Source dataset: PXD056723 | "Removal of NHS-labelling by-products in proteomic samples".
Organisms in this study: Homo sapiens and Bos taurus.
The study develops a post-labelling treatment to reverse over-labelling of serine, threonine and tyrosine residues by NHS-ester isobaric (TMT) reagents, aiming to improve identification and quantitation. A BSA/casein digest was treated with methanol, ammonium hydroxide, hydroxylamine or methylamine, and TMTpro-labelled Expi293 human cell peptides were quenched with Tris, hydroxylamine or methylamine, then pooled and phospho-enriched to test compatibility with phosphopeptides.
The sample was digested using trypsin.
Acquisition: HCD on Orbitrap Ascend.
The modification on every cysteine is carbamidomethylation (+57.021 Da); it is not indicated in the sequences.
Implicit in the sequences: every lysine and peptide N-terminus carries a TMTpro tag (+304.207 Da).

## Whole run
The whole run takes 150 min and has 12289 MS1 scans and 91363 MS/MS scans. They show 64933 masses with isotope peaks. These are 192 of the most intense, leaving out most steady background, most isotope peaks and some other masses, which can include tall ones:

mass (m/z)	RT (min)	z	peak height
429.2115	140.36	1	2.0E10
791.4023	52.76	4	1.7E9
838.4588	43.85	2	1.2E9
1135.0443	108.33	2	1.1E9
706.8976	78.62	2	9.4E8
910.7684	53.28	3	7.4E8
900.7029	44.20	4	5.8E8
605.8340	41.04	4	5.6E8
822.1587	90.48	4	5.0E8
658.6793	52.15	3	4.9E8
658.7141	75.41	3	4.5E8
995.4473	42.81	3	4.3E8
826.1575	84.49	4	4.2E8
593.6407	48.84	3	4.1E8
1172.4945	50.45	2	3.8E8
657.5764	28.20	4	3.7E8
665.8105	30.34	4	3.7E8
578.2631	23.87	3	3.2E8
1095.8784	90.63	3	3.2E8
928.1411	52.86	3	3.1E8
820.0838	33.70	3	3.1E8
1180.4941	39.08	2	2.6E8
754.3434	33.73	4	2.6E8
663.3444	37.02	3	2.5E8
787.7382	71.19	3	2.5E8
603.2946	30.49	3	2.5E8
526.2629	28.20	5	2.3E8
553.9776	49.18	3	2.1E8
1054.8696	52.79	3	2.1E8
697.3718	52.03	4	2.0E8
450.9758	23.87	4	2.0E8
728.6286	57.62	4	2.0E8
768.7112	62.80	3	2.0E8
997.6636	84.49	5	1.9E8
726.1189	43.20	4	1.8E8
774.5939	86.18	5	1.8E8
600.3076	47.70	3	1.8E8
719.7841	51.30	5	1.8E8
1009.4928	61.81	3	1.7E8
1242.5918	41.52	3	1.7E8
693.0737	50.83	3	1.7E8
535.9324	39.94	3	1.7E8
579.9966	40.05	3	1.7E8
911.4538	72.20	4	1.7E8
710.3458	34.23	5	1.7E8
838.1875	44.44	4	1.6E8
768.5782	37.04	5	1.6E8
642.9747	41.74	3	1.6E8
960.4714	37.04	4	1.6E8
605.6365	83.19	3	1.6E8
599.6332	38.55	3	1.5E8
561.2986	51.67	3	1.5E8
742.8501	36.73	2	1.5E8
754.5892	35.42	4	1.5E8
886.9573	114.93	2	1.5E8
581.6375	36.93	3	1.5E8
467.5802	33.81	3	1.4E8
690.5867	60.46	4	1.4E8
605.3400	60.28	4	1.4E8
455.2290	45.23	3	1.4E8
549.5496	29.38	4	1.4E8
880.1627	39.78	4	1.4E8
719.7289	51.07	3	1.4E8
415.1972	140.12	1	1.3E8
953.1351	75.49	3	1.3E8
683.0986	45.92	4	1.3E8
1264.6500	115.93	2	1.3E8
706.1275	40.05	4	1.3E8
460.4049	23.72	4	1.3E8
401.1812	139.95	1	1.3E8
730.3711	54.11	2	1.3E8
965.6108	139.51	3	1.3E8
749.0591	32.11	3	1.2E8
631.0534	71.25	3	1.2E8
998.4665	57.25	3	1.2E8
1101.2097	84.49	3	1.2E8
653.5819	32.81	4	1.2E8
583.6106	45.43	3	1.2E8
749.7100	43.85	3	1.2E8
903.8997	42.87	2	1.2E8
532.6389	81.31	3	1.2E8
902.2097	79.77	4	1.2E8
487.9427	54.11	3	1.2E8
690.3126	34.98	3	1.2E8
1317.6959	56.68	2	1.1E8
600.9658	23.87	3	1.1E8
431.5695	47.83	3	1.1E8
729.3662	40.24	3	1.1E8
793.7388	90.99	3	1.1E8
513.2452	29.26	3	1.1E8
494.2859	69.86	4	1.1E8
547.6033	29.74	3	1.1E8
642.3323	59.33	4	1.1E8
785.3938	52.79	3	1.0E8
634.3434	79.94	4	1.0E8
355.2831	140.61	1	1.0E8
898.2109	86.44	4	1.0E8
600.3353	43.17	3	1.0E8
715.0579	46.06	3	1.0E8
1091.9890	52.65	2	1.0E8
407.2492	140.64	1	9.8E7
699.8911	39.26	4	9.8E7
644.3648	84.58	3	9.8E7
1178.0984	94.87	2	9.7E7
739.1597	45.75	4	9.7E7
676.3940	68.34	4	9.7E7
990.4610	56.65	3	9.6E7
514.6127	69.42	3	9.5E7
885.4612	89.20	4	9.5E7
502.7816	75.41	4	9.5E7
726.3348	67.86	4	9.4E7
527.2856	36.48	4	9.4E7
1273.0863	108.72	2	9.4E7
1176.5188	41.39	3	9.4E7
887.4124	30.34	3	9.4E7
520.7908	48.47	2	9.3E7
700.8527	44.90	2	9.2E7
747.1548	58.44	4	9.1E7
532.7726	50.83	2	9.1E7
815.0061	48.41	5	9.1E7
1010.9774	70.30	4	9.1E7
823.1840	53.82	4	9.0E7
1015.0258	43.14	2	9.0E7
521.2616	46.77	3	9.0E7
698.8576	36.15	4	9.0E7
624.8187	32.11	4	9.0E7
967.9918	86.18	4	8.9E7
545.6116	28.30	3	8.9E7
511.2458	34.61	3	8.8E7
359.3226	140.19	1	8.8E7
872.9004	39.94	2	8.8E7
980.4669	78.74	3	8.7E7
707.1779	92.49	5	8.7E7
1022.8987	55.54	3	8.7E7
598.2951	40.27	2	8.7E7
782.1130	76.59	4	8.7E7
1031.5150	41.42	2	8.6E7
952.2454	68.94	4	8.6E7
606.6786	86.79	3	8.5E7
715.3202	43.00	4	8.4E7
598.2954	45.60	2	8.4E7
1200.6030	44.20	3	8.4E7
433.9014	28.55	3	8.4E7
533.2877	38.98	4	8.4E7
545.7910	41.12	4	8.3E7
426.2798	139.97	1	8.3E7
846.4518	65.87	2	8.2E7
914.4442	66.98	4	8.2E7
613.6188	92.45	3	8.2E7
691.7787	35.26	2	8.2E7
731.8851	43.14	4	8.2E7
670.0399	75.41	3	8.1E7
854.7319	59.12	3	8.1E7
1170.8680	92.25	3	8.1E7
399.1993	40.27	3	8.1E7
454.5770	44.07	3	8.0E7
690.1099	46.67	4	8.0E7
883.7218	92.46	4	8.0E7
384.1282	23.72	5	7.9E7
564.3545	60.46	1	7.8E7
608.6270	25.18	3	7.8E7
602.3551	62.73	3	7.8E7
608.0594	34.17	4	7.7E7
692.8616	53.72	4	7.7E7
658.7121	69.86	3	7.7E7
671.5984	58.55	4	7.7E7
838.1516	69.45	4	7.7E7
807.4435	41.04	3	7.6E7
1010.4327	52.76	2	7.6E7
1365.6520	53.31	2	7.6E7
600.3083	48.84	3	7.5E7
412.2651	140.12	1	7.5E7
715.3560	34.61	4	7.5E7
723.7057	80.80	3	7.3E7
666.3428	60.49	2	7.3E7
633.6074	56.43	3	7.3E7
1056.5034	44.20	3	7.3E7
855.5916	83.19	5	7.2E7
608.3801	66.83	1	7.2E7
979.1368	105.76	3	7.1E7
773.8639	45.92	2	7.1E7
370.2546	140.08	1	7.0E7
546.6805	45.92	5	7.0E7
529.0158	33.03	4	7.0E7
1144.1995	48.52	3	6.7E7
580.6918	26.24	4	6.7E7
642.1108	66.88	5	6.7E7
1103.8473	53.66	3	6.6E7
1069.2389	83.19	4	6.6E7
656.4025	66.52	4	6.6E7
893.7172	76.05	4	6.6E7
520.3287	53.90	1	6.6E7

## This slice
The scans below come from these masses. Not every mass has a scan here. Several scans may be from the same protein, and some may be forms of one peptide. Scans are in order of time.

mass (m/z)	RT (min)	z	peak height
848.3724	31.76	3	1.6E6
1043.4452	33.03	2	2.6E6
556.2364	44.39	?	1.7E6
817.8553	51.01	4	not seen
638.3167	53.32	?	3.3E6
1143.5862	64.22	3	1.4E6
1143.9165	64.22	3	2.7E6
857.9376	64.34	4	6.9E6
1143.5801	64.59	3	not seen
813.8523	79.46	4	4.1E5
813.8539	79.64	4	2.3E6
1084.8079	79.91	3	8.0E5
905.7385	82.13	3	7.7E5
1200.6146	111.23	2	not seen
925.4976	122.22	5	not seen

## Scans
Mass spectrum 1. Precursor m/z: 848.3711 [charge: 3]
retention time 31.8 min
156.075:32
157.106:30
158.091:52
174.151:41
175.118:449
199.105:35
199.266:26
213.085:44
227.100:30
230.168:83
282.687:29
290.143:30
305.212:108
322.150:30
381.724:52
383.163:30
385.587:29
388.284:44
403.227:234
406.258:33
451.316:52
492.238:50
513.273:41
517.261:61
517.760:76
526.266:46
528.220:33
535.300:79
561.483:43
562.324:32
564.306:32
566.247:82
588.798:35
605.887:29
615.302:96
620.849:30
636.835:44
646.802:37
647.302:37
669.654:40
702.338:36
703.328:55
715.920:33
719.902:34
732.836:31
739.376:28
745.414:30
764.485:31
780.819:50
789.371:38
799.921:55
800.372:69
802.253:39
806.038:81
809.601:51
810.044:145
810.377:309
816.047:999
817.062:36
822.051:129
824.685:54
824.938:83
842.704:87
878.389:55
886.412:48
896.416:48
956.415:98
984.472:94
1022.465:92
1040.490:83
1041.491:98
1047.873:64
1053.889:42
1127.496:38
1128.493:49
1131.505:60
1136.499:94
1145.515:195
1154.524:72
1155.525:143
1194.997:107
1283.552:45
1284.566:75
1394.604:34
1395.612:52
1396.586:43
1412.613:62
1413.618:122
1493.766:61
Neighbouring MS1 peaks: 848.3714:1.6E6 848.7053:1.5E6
Likeliest peptide: TEARS[Phospho]SDEENGPPSSPDLDR
P(correct): 70%
Not ruled out: TEARSS[Phospho]DEENGPPSSPDLDR (prob. 25%)
Localization is not certain.
Marked peaks (best match): 175.12 y1, 290.14 y2, 403.23 y3, 615.30 y5, 702.34 y6, 789.37 y7, 886.41 y8, 492.24 y9^2, 1040.49 y10, 1154.52 y11, 1412.61 y13, 406.26 b1, 535.30 b2, 381.72 b4^2, 1131.51 b7, 566.25 b7^2, 780.82 b11^2, 1127.50 b18^2, 157.11 y1-H2O, 158.09 y1-NH3, 1022.47 y10-H2O, 1394.60 y13-H2O, 745.41 b4-NH3, 517.26 b7-H3PO4^2, 703.33 b10-H3PO4^2, 842.70 precursor-NH3^3, 305.21 cleaved tag, 517.76 b7-H3PO4^2 iso1, 1041.49 y10 iso1, 1395.61 y13-H2O iso1

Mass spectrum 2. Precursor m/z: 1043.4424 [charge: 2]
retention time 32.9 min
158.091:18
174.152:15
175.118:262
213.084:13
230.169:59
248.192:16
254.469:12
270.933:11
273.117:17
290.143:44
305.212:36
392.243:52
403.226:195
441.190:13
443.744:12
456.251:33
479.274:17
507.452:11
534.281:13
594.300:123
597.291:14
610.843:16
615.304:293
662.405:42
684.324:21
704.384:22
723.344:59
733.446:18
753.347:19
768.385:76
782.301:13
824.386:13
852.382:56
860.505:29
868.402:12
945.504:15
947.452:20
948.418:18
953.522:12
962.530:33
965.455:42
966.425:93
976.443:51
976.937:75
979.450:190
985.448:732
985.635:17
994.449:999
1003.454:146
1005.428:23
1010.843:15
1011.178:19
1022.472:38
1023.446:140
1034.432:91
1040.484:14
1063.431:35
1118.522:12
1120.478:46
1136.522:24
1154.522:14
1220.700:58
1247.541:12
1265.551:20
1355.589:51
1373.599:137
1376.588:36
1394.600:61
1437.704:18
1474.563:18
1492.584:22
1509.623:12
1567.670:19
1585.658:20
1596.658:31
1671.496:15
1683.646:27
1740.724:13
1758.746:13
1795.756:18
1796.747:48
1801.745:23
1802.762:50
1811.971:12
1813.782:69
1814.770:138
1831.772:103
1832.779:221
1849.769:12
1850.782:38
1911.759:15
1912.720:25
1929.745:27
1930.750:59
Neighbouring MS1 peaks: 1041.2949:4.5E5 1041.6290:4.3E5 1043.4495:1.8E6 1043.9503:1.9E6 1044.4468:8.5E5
Likeliest peptide: SSDEENGPPSS[Phospho]PDLDR
P(correct): 99%
Marked peaks: 175.12 y1, 290.14 y2, 403.23 y3, 615.30 y5, 782.30 y6, 1063.43 y9, 1492.58 y13, 392.24 b1, 479.27 b2, 594.30 b3, 723.34 b4, 852.38 b5, 966.43 b6, 1023.45 b7, 1683.65 b13, 1796.75 b14, 1911.76 b15, 158.09 y1-NH3, 273.12 y2-NH3, 597.29 y5-H2O, 684.32 y6-H3PO4, 868.40 y8-H3PO4, 965.46 y9-H3PO4, 1022.47 y10-H3PO4, 1136.52 y11-H3PO4, 1394.60 y13-H3PO4, 1474.56 y13-H2O, 1509.62 y14-H3PO4, 1596.66 y15-H3PO4, 948.42 b6-H2O, 1005.43 b7-H2O, 1373.60 b11-H3PO4, 1813.78 b15-H3PO4, 824.39 a5, 994.45 precursor-H3PO4^2, 1034.43 precursor-H2O^2, 213.08 PD internal, 305.21 cleaved tag

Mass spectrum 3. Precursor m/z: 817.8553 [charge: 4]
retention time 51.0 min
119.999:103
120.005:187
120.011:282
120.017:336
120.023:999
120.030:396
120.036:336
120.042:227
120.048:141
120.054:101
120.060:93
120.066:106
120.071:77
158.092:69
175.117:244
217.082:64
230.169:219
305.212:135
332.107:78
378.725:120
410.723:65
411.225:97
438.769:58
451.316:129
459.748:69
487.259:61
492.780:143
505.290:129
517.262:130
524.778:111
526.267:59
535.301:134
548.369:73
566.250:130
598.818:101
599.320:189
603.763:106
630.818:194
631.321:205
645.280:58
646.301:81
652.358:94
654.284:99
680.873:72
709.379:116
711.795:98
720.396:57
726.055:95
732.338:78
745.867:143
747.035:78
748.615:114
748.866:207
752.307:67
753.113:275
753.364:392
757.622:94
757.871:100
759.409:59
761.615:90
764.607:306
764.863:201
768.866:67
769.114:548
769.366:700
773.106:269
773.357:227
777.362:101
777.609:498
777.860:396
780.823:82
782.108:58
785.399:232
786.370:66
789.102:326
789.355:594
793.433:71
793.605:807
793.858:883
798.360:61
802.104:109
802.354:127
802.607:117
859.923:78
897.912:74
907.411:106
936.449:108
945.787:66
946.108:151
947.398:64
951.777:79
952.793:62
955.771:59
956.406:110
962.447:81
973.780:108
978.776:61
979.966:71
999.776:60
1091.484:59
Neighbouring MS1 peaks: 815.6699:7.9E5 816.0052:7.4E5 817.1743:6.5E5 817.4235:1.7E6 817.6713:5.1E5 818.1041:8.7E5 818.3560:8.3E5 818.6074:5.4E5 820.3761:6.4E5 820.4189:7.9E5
Likeliest peptide: TEARSS[Phospho]DEENGPPSS[Phospho]PDLDRIAASM[Oxidation]R
P(correct): 35%
Not ruled out: TEARS[Phospho]SDEENGPPSS[Phospho]PDLDRIAASM[Oxidation]R (prob. 35%); TEARSS[Phospho]DEENGPPS[Phospho]SPDLDRIAASM[Oxidation]R (prob. 5%); TEARS[Phospho]SDEENGPPS[Phospho]SPDLDRIAASM[Oxidation]R (prob. 5%)
Localization is not certain.
Marked peaks (best match): 175.12 y1, 410.72 y7^2, 524.78 y9^2, 630.82 y11^2, 535.30 b2, 566.25 b7^2, 752.31 b10^2, 780.82 b11^2, 158.09 y1-NH3, 487.26 y5-CH4SO, 378.73 y7-CH4SO^2, 492.78 y9-CH4SO^2, 598.82 y11-CH4SO^2, 459.75 b6-H3PO4^2, 517.26 b7-H3PO4^2, 646.30 b9-H3PO4^2, 305.21 cleaved tag, 631.32 y11^2 iso1

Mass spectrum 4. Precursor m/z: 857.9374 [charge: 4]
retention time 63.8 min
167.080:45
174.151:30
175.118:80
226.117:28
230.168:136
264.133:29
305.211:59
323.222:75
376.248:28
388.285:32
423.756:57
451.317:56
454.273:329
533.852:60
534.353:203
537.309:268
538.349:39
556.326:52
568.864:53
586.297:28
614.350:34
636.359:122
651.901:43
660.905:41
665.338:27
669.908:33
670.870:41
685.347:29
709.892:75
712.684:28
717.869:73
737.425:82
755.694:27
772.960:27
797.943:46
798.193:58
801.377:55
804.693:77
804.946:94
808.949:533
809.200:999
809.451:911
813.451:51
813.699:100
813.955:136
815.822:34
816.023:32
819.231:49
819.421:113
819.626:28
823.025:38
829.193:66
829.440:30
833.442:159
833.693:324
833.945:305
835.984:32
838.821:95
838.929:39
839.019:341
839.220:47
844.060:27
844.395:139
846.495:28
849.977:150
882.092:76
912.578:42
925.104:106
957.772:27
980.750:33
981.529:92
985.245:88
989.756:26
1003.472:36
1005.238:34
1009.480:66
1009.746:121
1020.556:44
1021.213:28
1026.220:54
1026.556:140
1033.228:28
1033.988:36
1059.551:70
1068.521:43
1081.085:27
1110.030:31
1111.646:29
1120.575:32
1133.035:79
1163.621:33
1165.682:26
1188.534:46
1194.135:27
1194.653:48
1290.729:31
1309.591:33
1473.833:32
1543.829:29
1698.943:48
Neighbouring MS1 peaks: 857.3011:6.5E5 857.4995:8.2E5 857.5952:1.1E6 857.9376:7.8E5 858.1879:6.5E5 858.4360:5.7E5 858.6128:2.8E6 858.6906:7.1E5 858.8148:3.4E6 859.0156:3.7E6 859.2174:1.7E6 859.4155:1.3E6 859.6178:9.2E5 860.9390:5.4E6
Likeliest peptide: AATAARPPAPPPAPQPPS[Phospho]PTPS[Phospho]PPRPTLAR
P(correct): 85%
Marked peaks: 175.12 y1, 454.27 y8^2, 586.30 y10^2, 685.35 y12^2, 376.25 b1, 423.76 b6^2, 1111.65 b9, 556.33 b9^2, 1473.83 b13, 737.43 b13^2, 1698.94 b15, 849.98 b15^2, 537.31 y10-H3PO4^2, 636.36 y12-H3PO4^2, 1120.58 b20-H2O^2, 833.44 precursor-H3PO4^4, 305.21 cleaved tag, 833.69 precursor-H3PO4^4 iso1, 833.95 precursor-H3PO4^4 iso2

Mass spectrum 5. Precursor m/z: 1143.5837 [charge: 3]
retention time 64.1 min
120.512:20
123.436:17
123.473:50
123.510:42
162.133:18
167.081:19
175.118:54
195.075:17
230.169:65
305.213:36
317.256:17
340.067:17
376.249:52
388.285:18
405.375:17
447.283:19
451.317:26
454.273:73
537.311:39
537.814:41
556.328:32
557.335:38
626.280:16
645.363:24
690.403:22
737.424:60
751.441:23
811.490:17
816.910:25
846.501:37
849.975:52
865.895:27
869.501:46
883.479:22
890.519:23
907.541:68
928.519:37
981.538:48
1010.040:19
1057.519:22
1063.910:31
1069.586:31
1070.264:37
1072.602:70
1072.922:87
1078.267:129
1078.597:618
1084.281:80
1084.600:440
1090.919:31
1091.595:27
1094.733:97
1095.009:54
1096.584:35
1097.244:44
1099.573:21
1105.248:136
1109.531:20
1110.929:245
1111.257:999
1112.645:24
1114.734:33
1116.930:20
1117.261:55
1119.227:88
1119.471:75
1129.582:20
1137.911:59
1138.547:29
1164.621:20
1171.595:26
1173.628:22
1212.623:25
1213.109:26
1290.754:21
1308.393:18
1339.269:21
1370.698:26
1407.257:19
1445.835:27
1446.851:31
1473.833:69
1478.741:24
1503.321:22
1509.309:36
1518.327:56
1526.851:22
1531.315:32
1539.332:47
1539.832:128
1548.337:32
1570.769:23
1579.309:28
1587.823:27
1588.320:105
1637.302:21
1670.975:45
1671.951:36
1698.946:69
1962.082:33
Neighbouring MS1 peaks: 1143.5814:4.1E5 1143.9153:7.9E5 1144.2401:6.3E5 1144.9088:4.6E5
The same neutral mass as scan 4, at another charge and at about the same time. The peaks in common include that scan's b1, b9^2, b13, b13^2, b15, b15^2, y1 and y8^2.
Likeliest peptide: AATAARPPAPPPAPQPPS[Phospho]PTPS[Phospho]PPRPTLAR
P(correct): 85%
Marked peaks: 175.12 y1, 557.34 y5, 907.54 y8, 454.27 y8^2, 1171.60 y10, 865.90 y15^2, 376.25 b1, 447.28 b2, 690.40 b5, 846.50 b6, 556.33 b9^2, 1473.83 b13, 737.42 b13^2, 1698.95 b15, 849.98 b15^2, 1129.58 b20^2, 890.52 y8-NH3, 1057.52 y9-NH3, 537.31 y10-H3PO4^2, 816.91 y15-H3PO4^2, 1962.08 b18-H3PO4, 981.54 b18-H3PO4^2, 1212.62 b22-H3PO4^2, 1445.84 a13, 1110.93 precursor-H3PO4^3, 1137.91 precursor-NH3^3, 305.21 cleaved tag, 537.81 y10-H3PO4^2 iso1

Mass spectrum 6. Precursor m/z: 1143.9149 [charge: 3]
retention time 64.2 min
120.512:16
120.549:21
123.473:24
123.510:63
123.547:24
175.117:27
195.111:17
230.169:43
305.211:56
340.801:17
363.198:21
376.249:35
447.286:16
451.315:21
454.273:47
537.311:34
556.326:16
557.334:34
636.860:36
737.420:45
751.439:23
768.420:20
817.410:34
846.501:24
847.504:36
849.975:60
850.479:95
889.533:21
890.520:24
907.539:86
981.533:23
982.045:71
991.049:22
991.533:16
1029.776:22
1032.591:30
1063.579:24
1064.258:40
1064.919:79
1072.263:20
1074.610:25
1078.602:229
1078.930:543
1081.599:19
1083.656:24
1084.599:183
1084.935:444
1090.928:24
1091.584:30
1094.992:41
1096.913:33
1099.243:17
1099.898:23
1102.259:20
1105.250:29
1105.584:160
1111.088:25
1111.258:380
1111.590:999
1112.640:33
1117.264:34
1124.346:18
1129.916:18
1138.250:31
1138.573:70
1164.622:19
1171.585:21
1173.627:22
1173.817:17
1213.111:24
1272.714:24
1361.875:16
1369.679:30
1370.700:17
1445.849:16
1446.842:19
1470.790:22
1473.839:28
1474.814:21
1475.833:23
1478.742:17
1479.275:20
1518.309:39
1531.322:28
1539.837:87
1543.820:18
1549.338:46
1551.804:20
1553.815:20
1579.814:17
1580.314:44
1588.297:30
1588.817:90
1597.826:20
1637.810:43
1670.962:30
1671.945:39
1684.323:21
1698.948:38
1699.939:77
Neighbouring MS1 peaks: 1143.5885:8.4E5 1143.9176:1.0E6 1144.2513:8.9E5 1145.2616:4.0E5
Likeliest peptide: AATAARPPAPPPAPQPPS[Phospho]PTPS[Phospho]PPRPTLAR via the M+1 peak
P(correct): 80%
Not ruled out: AATAARPPAPPPAPQPPSPT[Phospho]PS[Phospho]PPRPTLAR via the M+1 peak (prob. 5%)
Localization is not certain.
Marked peaks (best match): 175.12 y1, 557.33 y5, 907.54 y8, 454.27 y8^2, 1171.59 y10, 1369.68 y12, 376.25 b1, 447.29 b2, 846.50 b6, 556.33 b9^2, 1473.84 b13, 737.42 b13^2, 1698.95 b15, 849.98 b15^2, 889.53 y8-H2O, 890.52 y8-NH3, 537.31 y10-H3PO4^2, 981.53 b18-H3PO4^2, 1445.85 a13, 305.21 cleaved tag, 847.50 b6 iso1, 850.48 b15^2 iso1, 1446.84 a13 iso1, 1699.94 b15 iso1

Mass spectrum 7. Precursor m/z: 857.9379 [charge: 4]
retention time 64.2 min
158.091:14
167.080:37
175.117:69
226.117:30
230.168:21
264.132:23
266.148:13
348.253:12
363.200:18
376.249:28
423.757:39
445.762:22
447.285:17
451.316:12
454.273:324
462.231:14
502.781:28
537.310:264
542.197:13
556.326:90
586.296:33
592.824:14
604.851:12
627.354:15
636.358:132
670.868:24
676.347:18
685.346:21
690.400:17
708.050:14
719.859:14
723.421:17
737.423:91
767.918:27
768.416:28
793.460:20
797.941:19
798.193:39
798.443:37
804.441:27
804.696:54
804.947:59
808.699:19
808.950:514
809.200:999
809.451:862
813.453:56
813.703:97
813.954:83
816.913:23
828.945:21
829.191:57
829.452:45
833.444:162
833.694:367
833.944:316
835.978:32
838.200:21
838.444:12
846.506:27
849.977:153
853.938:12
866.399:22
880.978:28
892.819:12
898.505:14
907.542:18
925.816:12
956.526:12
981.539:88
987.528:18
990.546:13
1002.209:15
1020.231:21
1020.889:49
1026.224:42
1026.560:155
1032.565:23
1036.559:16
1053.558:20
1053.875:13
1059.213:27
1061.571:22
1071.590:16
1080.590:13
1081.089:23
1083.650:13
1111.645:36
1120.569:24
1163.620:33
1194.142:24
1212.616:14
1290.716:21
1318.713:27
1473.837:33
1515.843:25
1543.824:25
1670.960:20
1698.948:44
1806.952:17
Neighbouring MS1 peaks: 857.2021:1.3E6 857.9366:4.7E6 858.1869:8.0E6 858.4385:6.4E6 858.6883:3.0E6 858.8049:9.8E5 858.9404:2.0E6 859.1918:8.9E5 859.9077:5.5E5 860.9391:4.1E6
The same precursor as scan 4 and at about the same time. Shared peaks include that scan's b13, b13^2, b15, b15^2, y1, y8^2, y10^2 and y12^2.
Likeliest peptide: AATAARPPAPPPAPQPPS[Phospho]PTPS[Phospho]PPRPTLAR
P(correct): 90%
Marked peaks: 175.12 y1, 907.54 y8, 454.27 y8^2, 586.30 y10^2, 685.35 y12^2, 376.25 b1, 447.29 b2, 690.40 b5, 846.51 b6, 423.76 b6^2, 1111.65 b9, 556.33 b9^2, 604.85 b10^2, 1473.84 b13, 737.42 b13^2, 1698.95 b15, 849.98 b15^2, 898.51 b16^2, 158.09 y1-NH3, 793.46 y7-NH3, 445.76 y8-NH3^2, 537.31 y10-H3PO4^2, 636.36 y12-H3PO4^2, 676.35 y12-H2O^2, 719.86 y13-H3PO4^2, 816.91 y15-H3PO4^2, 981.54 b18-H3PO4^2, 1080.59 b20-H3PO4^2, 1120.57 b20-H2O^2, 1212.62 b22-H3PO4^2, 348.25 a1, 1083.65 a9, 1670.96 a15, 833.44 precursor-H3PO4^4, 266.15 PPA internal, 363.20 PPAP internal, 833.69 precursor-H3PO4^4 iso1, 833.94 precursor-H3PO4^4 iso2, 1081.09 b20-H3PO4^2 iso1

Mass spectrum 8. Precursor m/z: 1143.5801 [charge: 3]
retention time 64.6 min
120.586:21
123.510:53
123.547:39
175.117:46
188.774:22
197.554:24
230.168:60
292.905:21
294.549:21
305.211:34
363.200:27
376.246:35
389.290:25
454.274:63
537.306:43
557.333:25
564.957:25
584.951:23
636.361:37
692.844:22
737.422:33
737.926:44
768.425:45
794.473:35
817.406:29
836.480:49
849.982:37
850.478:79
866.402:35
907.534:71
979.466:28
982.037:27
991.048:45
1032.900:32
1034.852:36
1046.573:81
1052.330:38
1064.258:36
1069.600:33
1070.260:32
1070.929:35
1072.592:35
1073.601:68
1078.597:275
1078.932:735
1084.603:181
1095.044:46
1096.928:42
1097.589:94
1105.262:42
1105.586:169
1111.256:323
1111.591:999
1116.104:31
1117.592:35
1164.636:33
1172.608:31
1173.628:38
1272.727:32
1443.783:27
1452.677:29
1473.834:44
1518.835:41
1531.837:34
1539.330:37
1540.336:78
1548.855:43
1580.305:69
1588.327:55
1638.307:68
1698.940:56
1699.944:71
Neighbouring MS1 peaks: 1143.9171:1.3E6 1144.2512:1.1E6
The same neutral mass as scan 4, at another charge. Recurring here: that scan's b1, b13, b13^2, b15, b15^2, y1 and y8^2.
Likeliest peptide: AATAARPPAPPPAPQPPS[Phospho]PTPS[Phospho]PPRPTLAR
P(correct): 75%
Not ruled out: AATAARPPAPPPAPQPPSPT[Phospho]PS[Phospho]PPRPTLAR (prob. 15%)
Localization is not certain.
Marked peaks (best match): 175.12 y1, 557.33 y5, 907.53 y8, 454.27 y8^2, 376.25 b1, 1473.83 b13, 737.42 b13^2, 1698.94 b15, 849.98 b15^2, 1073.60 y10-H3PO4, 537.31 y10-H3PO4^2, 636.36 y12-H3PO4^2, 305.21 cleaved tag, 737.93 b13^2 iso1, 1699.94 b15 iso1

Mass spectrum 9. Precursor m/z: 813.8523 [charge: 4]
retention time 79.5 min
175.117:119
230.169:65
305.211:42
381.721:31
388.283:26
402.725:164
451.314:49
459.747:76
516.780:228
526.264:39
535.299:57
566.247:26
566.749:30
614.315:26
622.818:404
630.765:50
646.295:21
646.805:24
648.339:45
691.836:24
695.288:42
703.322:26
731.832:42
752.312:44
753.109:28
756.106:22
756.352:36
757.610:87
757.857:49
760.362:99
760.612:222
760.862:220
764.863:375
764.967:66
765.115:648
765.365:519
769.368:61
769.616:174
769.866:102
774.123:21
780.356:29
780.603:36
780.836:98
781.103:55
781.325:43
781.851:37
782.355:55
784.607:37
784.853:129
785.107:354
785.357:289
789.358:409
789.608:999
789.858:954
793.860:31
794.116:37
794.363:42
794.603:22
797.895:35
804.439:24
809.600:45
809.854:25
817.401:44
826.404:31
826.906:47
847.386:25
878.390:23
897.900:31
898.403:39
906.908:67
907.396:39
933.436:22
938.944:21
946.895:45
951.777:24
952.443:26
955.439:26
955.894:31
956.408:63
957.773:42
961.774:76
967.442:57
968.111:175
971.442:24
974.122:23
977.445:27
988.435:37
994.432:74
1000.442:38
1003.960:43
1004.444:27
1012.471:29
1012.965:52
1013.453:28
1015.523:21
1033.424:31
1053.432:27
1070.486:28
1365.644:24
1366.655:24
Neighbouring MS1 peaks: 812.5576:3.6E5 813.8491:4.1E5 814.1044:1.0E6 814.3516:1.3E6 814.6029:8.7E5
Likeliest peptide: TEARSS[Phospho]DEENGPPSS[Phospho]PDLDRIAASMR
P(correct): 45%
Not ruled out: TEARS[Phospho]SDEENGPPSS[Phospho]PDLDRIAASMR (prob. 45%)
Localization is not certain.
Marked peaks (best match): 175.12 y1, 648.34 y6, 804.44 y7, 402.73 y7^2, 516.78 y9^2, 622.82 y11^2, 535.30 b2, 381.72 b4^2, 566.25 b7^2, 630.77 b8^2, 695.29 b9^2, 752.31 b10^2, 1015.52 y9-NH3, 797.90 y15-H3PO4^2, 826.40 y16-H3PO4^2, 1012.47 y19-H3PO4^2, 459.75 b6-H3PO4^2, 646.30 b9-H3PO4^2, 703.32 b10-H3PO4^2, 731.83 b11-H3PO4^2, 780.36 b12-H3PO4^2, 955.89 b15-H3PO4^2, 789.36 precursor-H3PO4^4, 809.60 precursor-NH3^4, 305.21 cleaved tag, 566.75 b7^2 iso1, 789.61 precursor-H3PO4^4 iso1, 789.86 precursor-H3PO4^4 iso2, 809.85 precursor-NH3^4 iso1, 826.91 y16-H3PO4^2 iso1, 1012.97 y19-H3PO4^2 iso1

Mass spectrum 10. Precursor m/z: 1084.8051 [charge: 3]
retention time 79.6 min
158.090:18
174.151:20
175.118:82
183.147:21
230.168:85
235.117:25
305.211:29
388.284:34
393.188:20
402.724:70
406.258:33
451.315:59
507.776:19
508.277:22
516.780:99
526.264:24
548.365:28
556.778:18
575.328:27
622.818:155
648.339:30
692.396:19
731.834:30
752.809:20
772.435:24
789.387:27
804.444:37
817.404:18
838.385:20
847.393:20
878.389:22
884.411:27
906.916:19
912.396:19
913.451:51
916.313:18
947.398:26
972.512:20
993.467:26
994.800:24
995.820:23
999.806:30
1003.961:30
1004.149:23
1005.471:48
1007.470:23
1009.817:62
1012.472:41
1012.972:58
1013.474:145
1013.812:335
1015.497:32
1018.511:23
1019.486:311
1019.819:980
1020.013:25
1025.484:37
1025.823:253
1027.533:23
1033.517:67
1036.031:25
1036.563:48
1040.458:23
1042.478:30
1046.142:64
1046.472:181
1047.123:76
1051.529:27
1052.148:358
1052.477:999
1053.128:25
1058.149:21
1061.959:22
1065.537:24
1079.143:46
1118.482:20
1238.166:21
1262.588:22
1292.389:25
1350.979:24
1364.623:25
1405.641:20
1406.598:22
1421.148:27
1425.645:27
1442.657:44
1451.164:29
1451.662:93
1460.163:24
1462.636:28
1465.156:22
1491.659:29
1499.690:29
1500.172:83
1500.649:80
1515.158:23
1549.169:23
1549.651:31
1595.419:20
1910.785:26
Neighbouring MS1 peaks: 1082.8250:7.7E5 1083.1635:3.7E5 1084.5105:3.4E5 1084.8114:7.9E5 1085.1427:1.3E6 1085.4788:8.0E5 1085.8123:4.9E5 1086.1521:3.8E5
Likeliest peptide: TEARSS[Phospho]DEENGPPSS[Phospho]PDLDRIAASMR
P(correct): 40%
Not ruled out: TEARS[Phospho]SDEENGPPSS[Phospho]PDLDRIAASMR (prob. 35%); TEARSS[Phospho]DEENGPPS[Phospho]SPDLDRIAASMR (prob. 5%); TEARS[Phospho]SDEENGPPS[Phospho]SPDLDRIAASMR (prob. 5%)
Localization is not certain.
Marked peaks (best match): 175.12 y1, 393.19 y3, 648.34 y6, 804.44 y7, 402.72 y7^2, 516.78 y9^2, 622.82 y11^2, 406.26 b1, 158.09 y1-NH3, 507.78 y9-H2O^2, 1012.47 y19-H3PO4^2, 1033.52 b7-H3PO4, 1405.64 b10-H3PO4, 731.83 b11-H3PO4^2, 1910.79 b15-H3PO4, 1118.48 b18-H3PO4^2, 1052.15 precursor-H3PO4^3, 305.21 cleaved tag, 508.28 y9-H2O^2 iso1, 1012.97 y19-H3PO4^2 iso1, 1052.48 precursor-H3PO4^3 iso1

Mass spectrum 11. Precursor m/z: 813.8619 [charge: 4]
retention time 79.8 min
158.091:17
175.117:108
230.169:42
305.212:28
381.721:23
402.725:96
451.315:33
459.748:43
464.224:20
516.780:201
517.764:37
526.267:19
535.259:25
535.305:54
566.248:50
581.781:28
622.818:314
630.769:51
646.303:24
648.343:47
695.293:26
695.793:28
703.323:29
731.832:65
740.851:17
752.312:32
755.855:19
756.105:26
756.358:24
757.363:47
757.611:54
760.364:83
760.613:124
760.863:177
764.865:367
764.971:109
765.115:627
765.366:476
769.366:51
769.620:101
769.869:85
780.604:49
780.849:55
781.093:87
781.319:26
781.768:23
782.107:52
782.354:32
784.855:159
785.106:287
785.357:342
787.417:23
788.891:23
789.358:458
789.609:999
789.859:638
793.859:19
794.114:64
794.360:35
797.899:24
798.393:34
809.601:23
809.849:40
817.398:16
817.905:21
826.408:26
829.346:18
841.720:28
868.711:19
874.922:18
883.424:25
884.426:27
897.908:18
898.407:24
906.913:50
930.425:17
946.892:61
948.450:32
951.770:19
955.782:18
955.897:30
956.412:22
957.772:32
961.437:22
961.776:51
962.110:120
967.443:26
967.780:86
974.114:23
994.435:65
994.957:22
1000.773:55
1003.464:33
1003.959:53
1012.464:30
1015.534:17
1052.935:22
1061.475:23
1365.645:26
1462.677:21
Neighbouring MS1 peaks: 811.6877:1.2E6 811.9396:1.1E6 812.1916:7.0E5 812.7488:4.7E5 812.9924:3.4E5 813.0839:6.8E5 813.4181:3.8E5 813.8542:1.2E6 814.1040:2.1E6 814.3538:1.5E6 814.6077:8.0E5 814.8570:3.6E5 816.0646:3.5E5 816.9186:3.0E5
Likeliest peptide: TEARS[Phospho]SDEENGPPSS[Phospho]PDLDRIAASMR
P(correct): 40%
Not ruled out: TEARSS[Phospho]DEENGPPSS[Phospho]PDLDRIAASMR (prob. 40%); TEARS[Phospho]SDEENGPPS[Phospho]SPDLDRIAASMR (prob. 5%); TEARSS[Phospho]DEENGPPS[Phospho]SPDLDRIAASMR (prob. 5%)
Localization is not certain.
Marked peaks (best match): 175.12 y1, 464.22 y4, 535.26 y5, 648.34 y6, 402.73 y7^2, 516.78 y9^2, 622.82 y11^2, 535.31 b2, 381.72 b4^2, 566.25 b7^2, 630.77 b8^2, 695.29 b9^2, 752.31 b10^2, 829.35 b12^2, 158.09 y1-NH3, 787.42 y7-NH3, 1015.53 y9-NH3, 797.90 y15-H3PO4^2, 826.41 y16-H3PO4^2, 883.42 y17-H3PO4^2, 1012.46 y19-H3PO4^2, 1052.94 y19-NH3^2, 459.75 b6-H3PO4^2, 581.78 b8-H3PO4^2, 646.30 b9-H3PO4^2, 703.32 b10-H3PO4^2, 731.83 b11-H3PO4^2, 955.90 b15-H3PO4^2, 789.36 precursor-H3PO4^4, 809.60 precursor-NH3^4, 305.21 cleaved tag, 695.79 b9^2 iso1, 789.61 precursor-H3PO4^4 iso1, 789.86 precursor-H3PO4^4 iso2, 798.39 y15-H3PO4^2 iso1, 809.85 precursor-NH3^4 iso1

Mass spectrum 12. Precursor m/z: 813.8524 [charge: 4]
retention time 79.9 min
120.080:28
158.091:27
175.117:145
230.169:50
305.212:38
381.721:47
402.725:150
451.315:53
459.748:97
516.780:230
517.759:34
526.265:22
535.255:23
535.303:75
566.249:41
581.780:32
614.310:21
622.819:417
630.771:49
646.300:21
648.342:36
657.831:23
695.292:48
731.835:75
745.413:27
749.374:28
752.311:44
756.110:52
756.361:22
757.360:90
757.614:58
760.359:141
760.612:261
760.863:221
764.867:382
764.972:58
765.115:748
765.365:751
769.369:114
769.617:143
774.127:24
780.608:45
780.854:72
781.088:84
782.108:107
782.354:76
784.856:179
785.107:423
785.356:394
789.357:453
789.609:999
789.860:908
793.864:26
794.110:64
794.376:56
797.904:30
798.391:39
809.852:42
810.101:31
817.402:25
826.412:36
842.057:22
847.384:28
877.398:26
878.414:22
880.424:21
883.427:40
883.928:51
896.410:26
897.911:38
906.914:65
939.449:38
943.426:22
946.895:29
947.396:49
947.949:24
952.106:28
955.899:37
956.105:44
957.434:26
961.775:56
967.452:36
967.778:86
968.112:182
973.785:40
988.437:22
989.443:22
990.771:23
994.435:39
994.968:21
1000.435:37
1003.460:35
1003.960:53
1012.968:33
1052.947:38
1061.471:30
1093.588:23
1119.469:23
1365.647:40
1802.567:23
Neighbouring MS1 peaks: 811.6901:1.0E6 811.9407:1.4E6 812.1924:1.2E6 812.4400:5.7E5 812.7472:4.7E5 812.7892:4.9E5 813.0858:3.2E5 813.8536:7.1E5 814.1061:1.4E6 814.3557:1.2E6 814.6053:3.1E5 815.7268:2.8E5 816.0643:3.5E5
Likeliest peptide: TEARSS[Phospho]DEENGPPSS[Phospho]PDLDRIAASMR
P(correct): 45%
Not ruled out: TEARS[Phospho]SDEENGPPSS[Phospho]PDLDRIAASMR (prob. 45%)
Localization is not certain.
Marked peaks (best match): 175.12 y1, 648.34 y6, 402.73 y7^2, 516.78 y9^2, 622.82 y11^2, 535.30 b2, 381.72 b4^2, 566.25 b7^2, 630.77 b8^2, 695.29 b9^2, 752.31 b10^2, 158.09 y1-NH3, 614.31 y11-NH3^2, 749.37 y14-H3PO4^2, 797.90 y15-H3PO4^2, 826.41 y16-H3PO4^2, 883.43 y17-H3PO4^2, 947.95 y18-H3PO4^2, 1052.95 y19-NH3^2, 745.41 b4-NH3, 459.75 b6-H3PO4^2, 581.78 b8-H3PO4^2, 646.30 b9-H3PO4^2, 731.84 b11-H3PO4^2, 955.90 b15-H3PO4^2, 789.36 precursor-H3PO4^4, 305.21 cleaved tag, 789.61 precursor-H3PO4^4 iso1, 789.86 precursor-H3PO4^4 iso2, 883.93 y17-H3PO4^2 iso1

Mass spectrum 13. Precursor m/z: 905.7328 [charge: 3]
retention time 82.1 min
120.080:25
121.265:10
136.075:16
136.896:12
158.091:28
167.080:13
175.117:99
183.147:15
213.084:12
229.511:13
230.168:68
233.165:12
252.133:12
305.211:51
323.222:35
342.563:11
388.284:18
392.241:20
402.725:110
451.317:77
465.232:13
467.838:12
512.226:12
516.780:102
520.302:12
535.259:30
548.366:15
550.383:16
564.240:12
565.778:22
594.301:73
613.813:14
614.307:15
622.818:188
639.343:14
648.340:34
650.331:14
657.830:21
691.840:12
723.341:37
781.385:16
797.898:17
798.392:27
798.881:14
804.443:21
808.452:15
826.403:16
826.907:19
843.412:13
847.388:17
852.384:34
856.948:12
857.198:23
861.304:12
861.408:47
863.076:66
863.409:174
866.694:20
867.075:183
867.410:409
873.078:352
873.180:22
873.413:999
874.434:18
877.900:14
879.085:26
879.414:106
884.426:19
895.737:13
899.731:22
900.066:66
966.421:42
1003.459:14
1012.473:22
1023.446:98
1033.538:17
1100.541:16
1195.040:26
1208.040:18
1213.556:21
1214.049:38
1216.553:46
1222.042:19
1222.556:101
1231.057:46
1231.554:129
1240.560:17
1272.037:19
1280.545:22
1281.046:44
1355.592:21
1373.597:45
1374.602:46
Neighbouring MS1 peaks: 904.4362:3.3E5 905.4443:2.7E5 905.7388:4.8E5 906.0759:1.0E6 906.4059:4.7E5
Relative to scan 2, the neutral mass is about 629.31 Da heavier. Recurring here: scan 2's b1, b3, b4, b5, b6, b7 and y1.
Likeliest peptide: SSDEENGPPSS[Phospho]PDLDRIAASMR
P(correct): 85%
Not ruled out: SSDEENGPPS[Phospho]SPDLDRIAASMR (prob. 15%)
Localization is not certain.
Marked peaks (best match): 175.12 y1, 535.26 y5, 648.34 y6, 804.44 y7, 402.73 y7^2, 516.78 y9^2, 622.82 y11^2, 392.24 b1, 594.30 b3, 723.34 b4, 852.38 b5, 966.42 b6, 1023.45 b7, 158.09 y1-NH3, 565.78 y10-NH3^2, 613.81 y11-H2O^2, 614.31 y11-NH3^2, 797.90 y15-H3PO4^2, 826.40 y16-H3PO4^2, 1012.47 y19-H3PO4^2, 1373.60 b11-H3PO4, 873.08 precursor-H3PO4^3, 899.73 precursor-H2O^3, 900.07 precursor-NH3^3, 252.13 GPP internal, 305.21 cleaved tag, 826.91 y16-H3PO4^2 iso1, 873.41 precursor-H3PO4^3 iso1, 1374.60 b11-H3PO4 iso1

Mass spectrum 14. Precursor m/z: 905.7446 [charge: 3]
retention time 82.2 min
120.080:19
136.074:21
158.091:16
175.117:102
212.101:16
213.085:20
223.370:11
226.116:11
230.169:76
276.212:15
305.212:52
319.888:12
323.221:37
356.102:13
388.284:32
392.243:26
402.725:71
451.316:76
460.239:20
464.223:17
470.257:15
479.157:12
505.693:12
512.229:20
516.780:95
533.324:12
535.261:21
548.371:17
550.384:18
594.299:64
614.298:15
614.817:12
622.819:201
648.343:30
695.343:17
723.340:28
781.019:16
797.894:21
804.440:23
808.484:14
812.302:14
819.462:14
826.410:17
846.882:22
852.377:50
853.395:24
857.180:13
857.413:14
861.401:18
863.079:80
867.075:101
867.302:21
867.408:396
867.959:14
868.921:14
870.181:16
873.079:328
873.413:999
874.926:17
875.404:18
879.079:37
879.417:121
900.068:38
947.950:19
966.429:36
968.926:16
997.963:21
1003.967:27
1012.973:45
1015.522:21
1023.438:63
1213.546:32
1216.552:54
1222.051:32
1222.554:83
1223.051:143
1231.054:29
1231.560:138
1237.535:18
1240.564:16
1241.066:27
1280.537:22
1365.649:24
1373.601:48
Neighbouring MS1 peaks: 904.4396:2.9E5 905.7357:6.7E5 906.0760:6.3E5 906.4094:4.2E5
The same precursor as scan 13 and at about the same time. The peaks in common include scan 13's b7, y1, y5, y6, y7, y7^2, y9^2 and y11^2.
Likeliest peptide: SSDEENGPPSS[Phospho]PDLDRIAASMR
P(correct): 85%
Not ruled out: SSDEENGPPS[Phospho]SPDLDRIAASMR (prob. 15%)
Localization is not certain.
Marked peaks (best match): 175.12 y1, 464.22 y4, 535.26 y5, 648.34 y6, 804.44 y7, 402.73 y7^2, 460.24 y8^2, 516.78 y9^2, 622.82 y11^2, 846.88 y15^2, 875.40 y16^2, 392.24 b1, 594.30 b3, 723.34 b4, 852.38 b5, 966.43 b6, 1023.44 b7, 158.09 y1-NH3, 1015.52 y9-NH3, 614.30 y11-NH3^2, 797.89 y15-H3PO4^2, 826.41 y16-H3PO4^2, 947.95 y18-H3PO4^2, 1373.60 b11-H3PO4, 1222.05 b21-H3PO4^2, 695.34 a4, 873.08 precursor-H3PO4^3, 900.07 precursor-NH3^3, 305.21 cleaved tag, 873.41 precursor-H3PO4^3 iso1, 1222.55 b21-H3PO4^2 iso1, 1223.05 b21-H3PO4^2 iso2

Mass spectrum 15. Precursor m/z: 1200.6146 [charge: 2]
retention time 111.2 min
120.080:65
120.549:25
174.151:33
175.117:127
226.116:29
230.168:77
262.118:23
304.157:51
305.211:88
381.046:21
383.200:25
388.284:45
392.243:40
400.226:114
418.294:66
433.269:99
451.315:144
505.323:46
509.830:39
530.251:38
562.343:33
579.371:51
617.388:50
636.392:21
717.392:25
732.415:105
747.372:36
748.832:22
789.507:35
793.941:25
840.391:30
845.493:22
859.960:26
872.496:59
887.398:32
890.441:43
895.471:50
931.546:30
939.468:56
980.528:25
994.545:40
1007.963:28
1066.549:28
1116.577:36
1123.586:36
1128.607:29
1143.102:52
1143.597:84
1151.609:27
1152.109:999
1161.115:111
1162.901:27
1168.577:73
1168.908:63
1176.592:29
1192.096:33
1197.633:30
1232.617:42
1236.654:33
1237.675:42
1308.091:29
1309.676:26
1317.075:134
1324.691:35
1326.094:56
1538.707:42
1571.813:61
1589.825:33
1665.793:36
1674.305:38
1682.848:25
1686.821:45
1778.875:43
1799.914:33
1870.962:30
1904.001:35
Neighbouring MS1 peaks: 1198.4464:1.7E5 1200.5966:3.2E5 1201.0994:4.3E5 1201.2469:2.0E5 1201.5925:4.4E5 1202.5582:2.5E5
Likeliest peptide: QALDYVELS[Phospho]PLTQASPQR
P(correct): 45%
Not ruled out: QALDYVELSPLTQAS[Phospho]PQR (prob. 40%)
Localization is not certain.
Marked peaks (best match): 175.12 y1, 400.23 y3, 433.27 b1, 617.39 b3, 732.42 b4, 895.47 b5, 994.55 b6, 1123.59 b7, 383.20 y3-NH3, 1066.55 y10-H3PO4, 1151.61 precursor-H3PO4^2, 1192.10 precursor-NH3^2, 305.21 cleaved tag

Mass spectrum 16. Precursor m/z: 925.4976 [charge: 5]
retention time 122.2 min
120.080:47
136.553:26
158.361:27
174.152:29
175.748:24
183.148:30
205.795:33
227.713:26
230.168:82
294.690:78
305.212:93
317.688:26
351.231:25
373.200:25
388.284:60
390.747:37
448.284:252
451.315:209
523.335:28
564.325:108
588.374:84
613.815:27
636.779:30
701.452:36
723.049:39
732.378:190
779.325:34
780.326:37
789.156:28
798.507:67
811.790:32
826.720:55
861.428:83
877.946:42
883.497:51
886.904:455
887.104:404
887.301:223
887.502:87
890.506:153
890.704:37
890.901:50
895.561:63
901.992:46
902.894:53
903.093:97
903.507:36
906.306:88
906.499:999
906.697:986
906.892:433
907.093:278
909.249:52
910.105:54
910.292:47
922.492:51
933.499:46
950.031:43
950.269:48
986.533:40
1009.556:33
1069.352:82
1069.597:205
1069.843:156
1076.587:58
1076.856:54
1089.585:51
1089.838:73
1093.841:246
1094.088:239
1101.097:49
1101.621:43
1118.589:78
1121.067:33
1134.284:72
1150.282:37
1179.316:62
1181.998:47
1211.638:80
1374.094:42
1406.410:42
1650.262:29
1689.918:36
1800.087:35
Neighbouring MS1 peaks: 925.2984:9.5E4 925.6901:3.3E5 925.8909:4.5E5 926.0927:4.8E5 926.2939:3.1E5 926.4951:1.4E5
Likeliest peptide: unknown

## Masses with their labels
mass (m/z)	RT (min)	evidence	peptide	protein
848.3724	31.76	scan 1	TEARS[Phospho]SDEENGPPSSPDLDR (site uncertain)	AKT1S1
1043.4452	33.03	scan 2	SSDEENGPPSS[Phospho]PDLDR	AKT1S1
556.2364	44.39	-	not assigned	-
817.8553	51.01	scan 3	TEARSS[Phospho]DEENGPPSS[Phospho]PDLDRIAASM[Oxidation]R (site uncertain)	AKT1S1
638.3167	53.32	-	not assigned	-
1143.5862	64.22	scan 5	AATAARPPAPPPAPQPPS[Phospho]PTPS[Phospho]PPRPTLAR	AKT1S1
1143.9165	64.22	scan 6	AATAARPPAPPPAPQPPS[Phospho]PTPS[Phospho]PPRPTLAR via the M+1 peak (site uncertain)	AKT1S1
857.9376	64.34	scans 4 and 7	AATAARPPAPPPAPQPPS[Phospho]PTPS[Phospho]PPRPTLAR	AKT1S1
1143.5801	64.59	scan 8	AATAARPPAPPPAPQPPS[Phospho]PTPS[Phospho]PPRPTLAR (site uncertain)	AKT1S1
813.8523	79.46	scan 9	TEARSS[Phospho]DEENGPPSS[Phospho]PDLDRIAASMR (site uncertain)	AKT1S1
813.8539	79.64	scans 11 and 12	TEARSS[Phospho]DEENGPPSS[Phospho]PDLDRIAASMR (site uncertain)	AKT1S1
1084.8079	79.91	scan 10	TEARSS[Phospho]DEENGPPSS[Phospho]PDLDRIAASMR (site uncertain)	AKT1S1
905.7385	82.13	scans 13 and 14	SSDEENGPPSS[Phospho]PDLDRIAASMR (site uncertain)	AKT1S1
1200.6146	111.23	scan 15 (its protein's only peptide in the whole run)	QALDYVELS[Phospho]PLTQASPQR (site uncertain)	TRIOBP (rests on one peptide)
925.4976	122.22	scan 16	not assigned	-

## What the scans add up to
- Scans 1, 2, 3, 4, 5, 6, 7, 8, 9, 10, 11, 12, 13 and 14: 5 peptides of Proline-rich AKT1 substrate 1 (AKT1S1, Q96B36). These scans cover residues 71-100 and 198-223 of its 256 residues.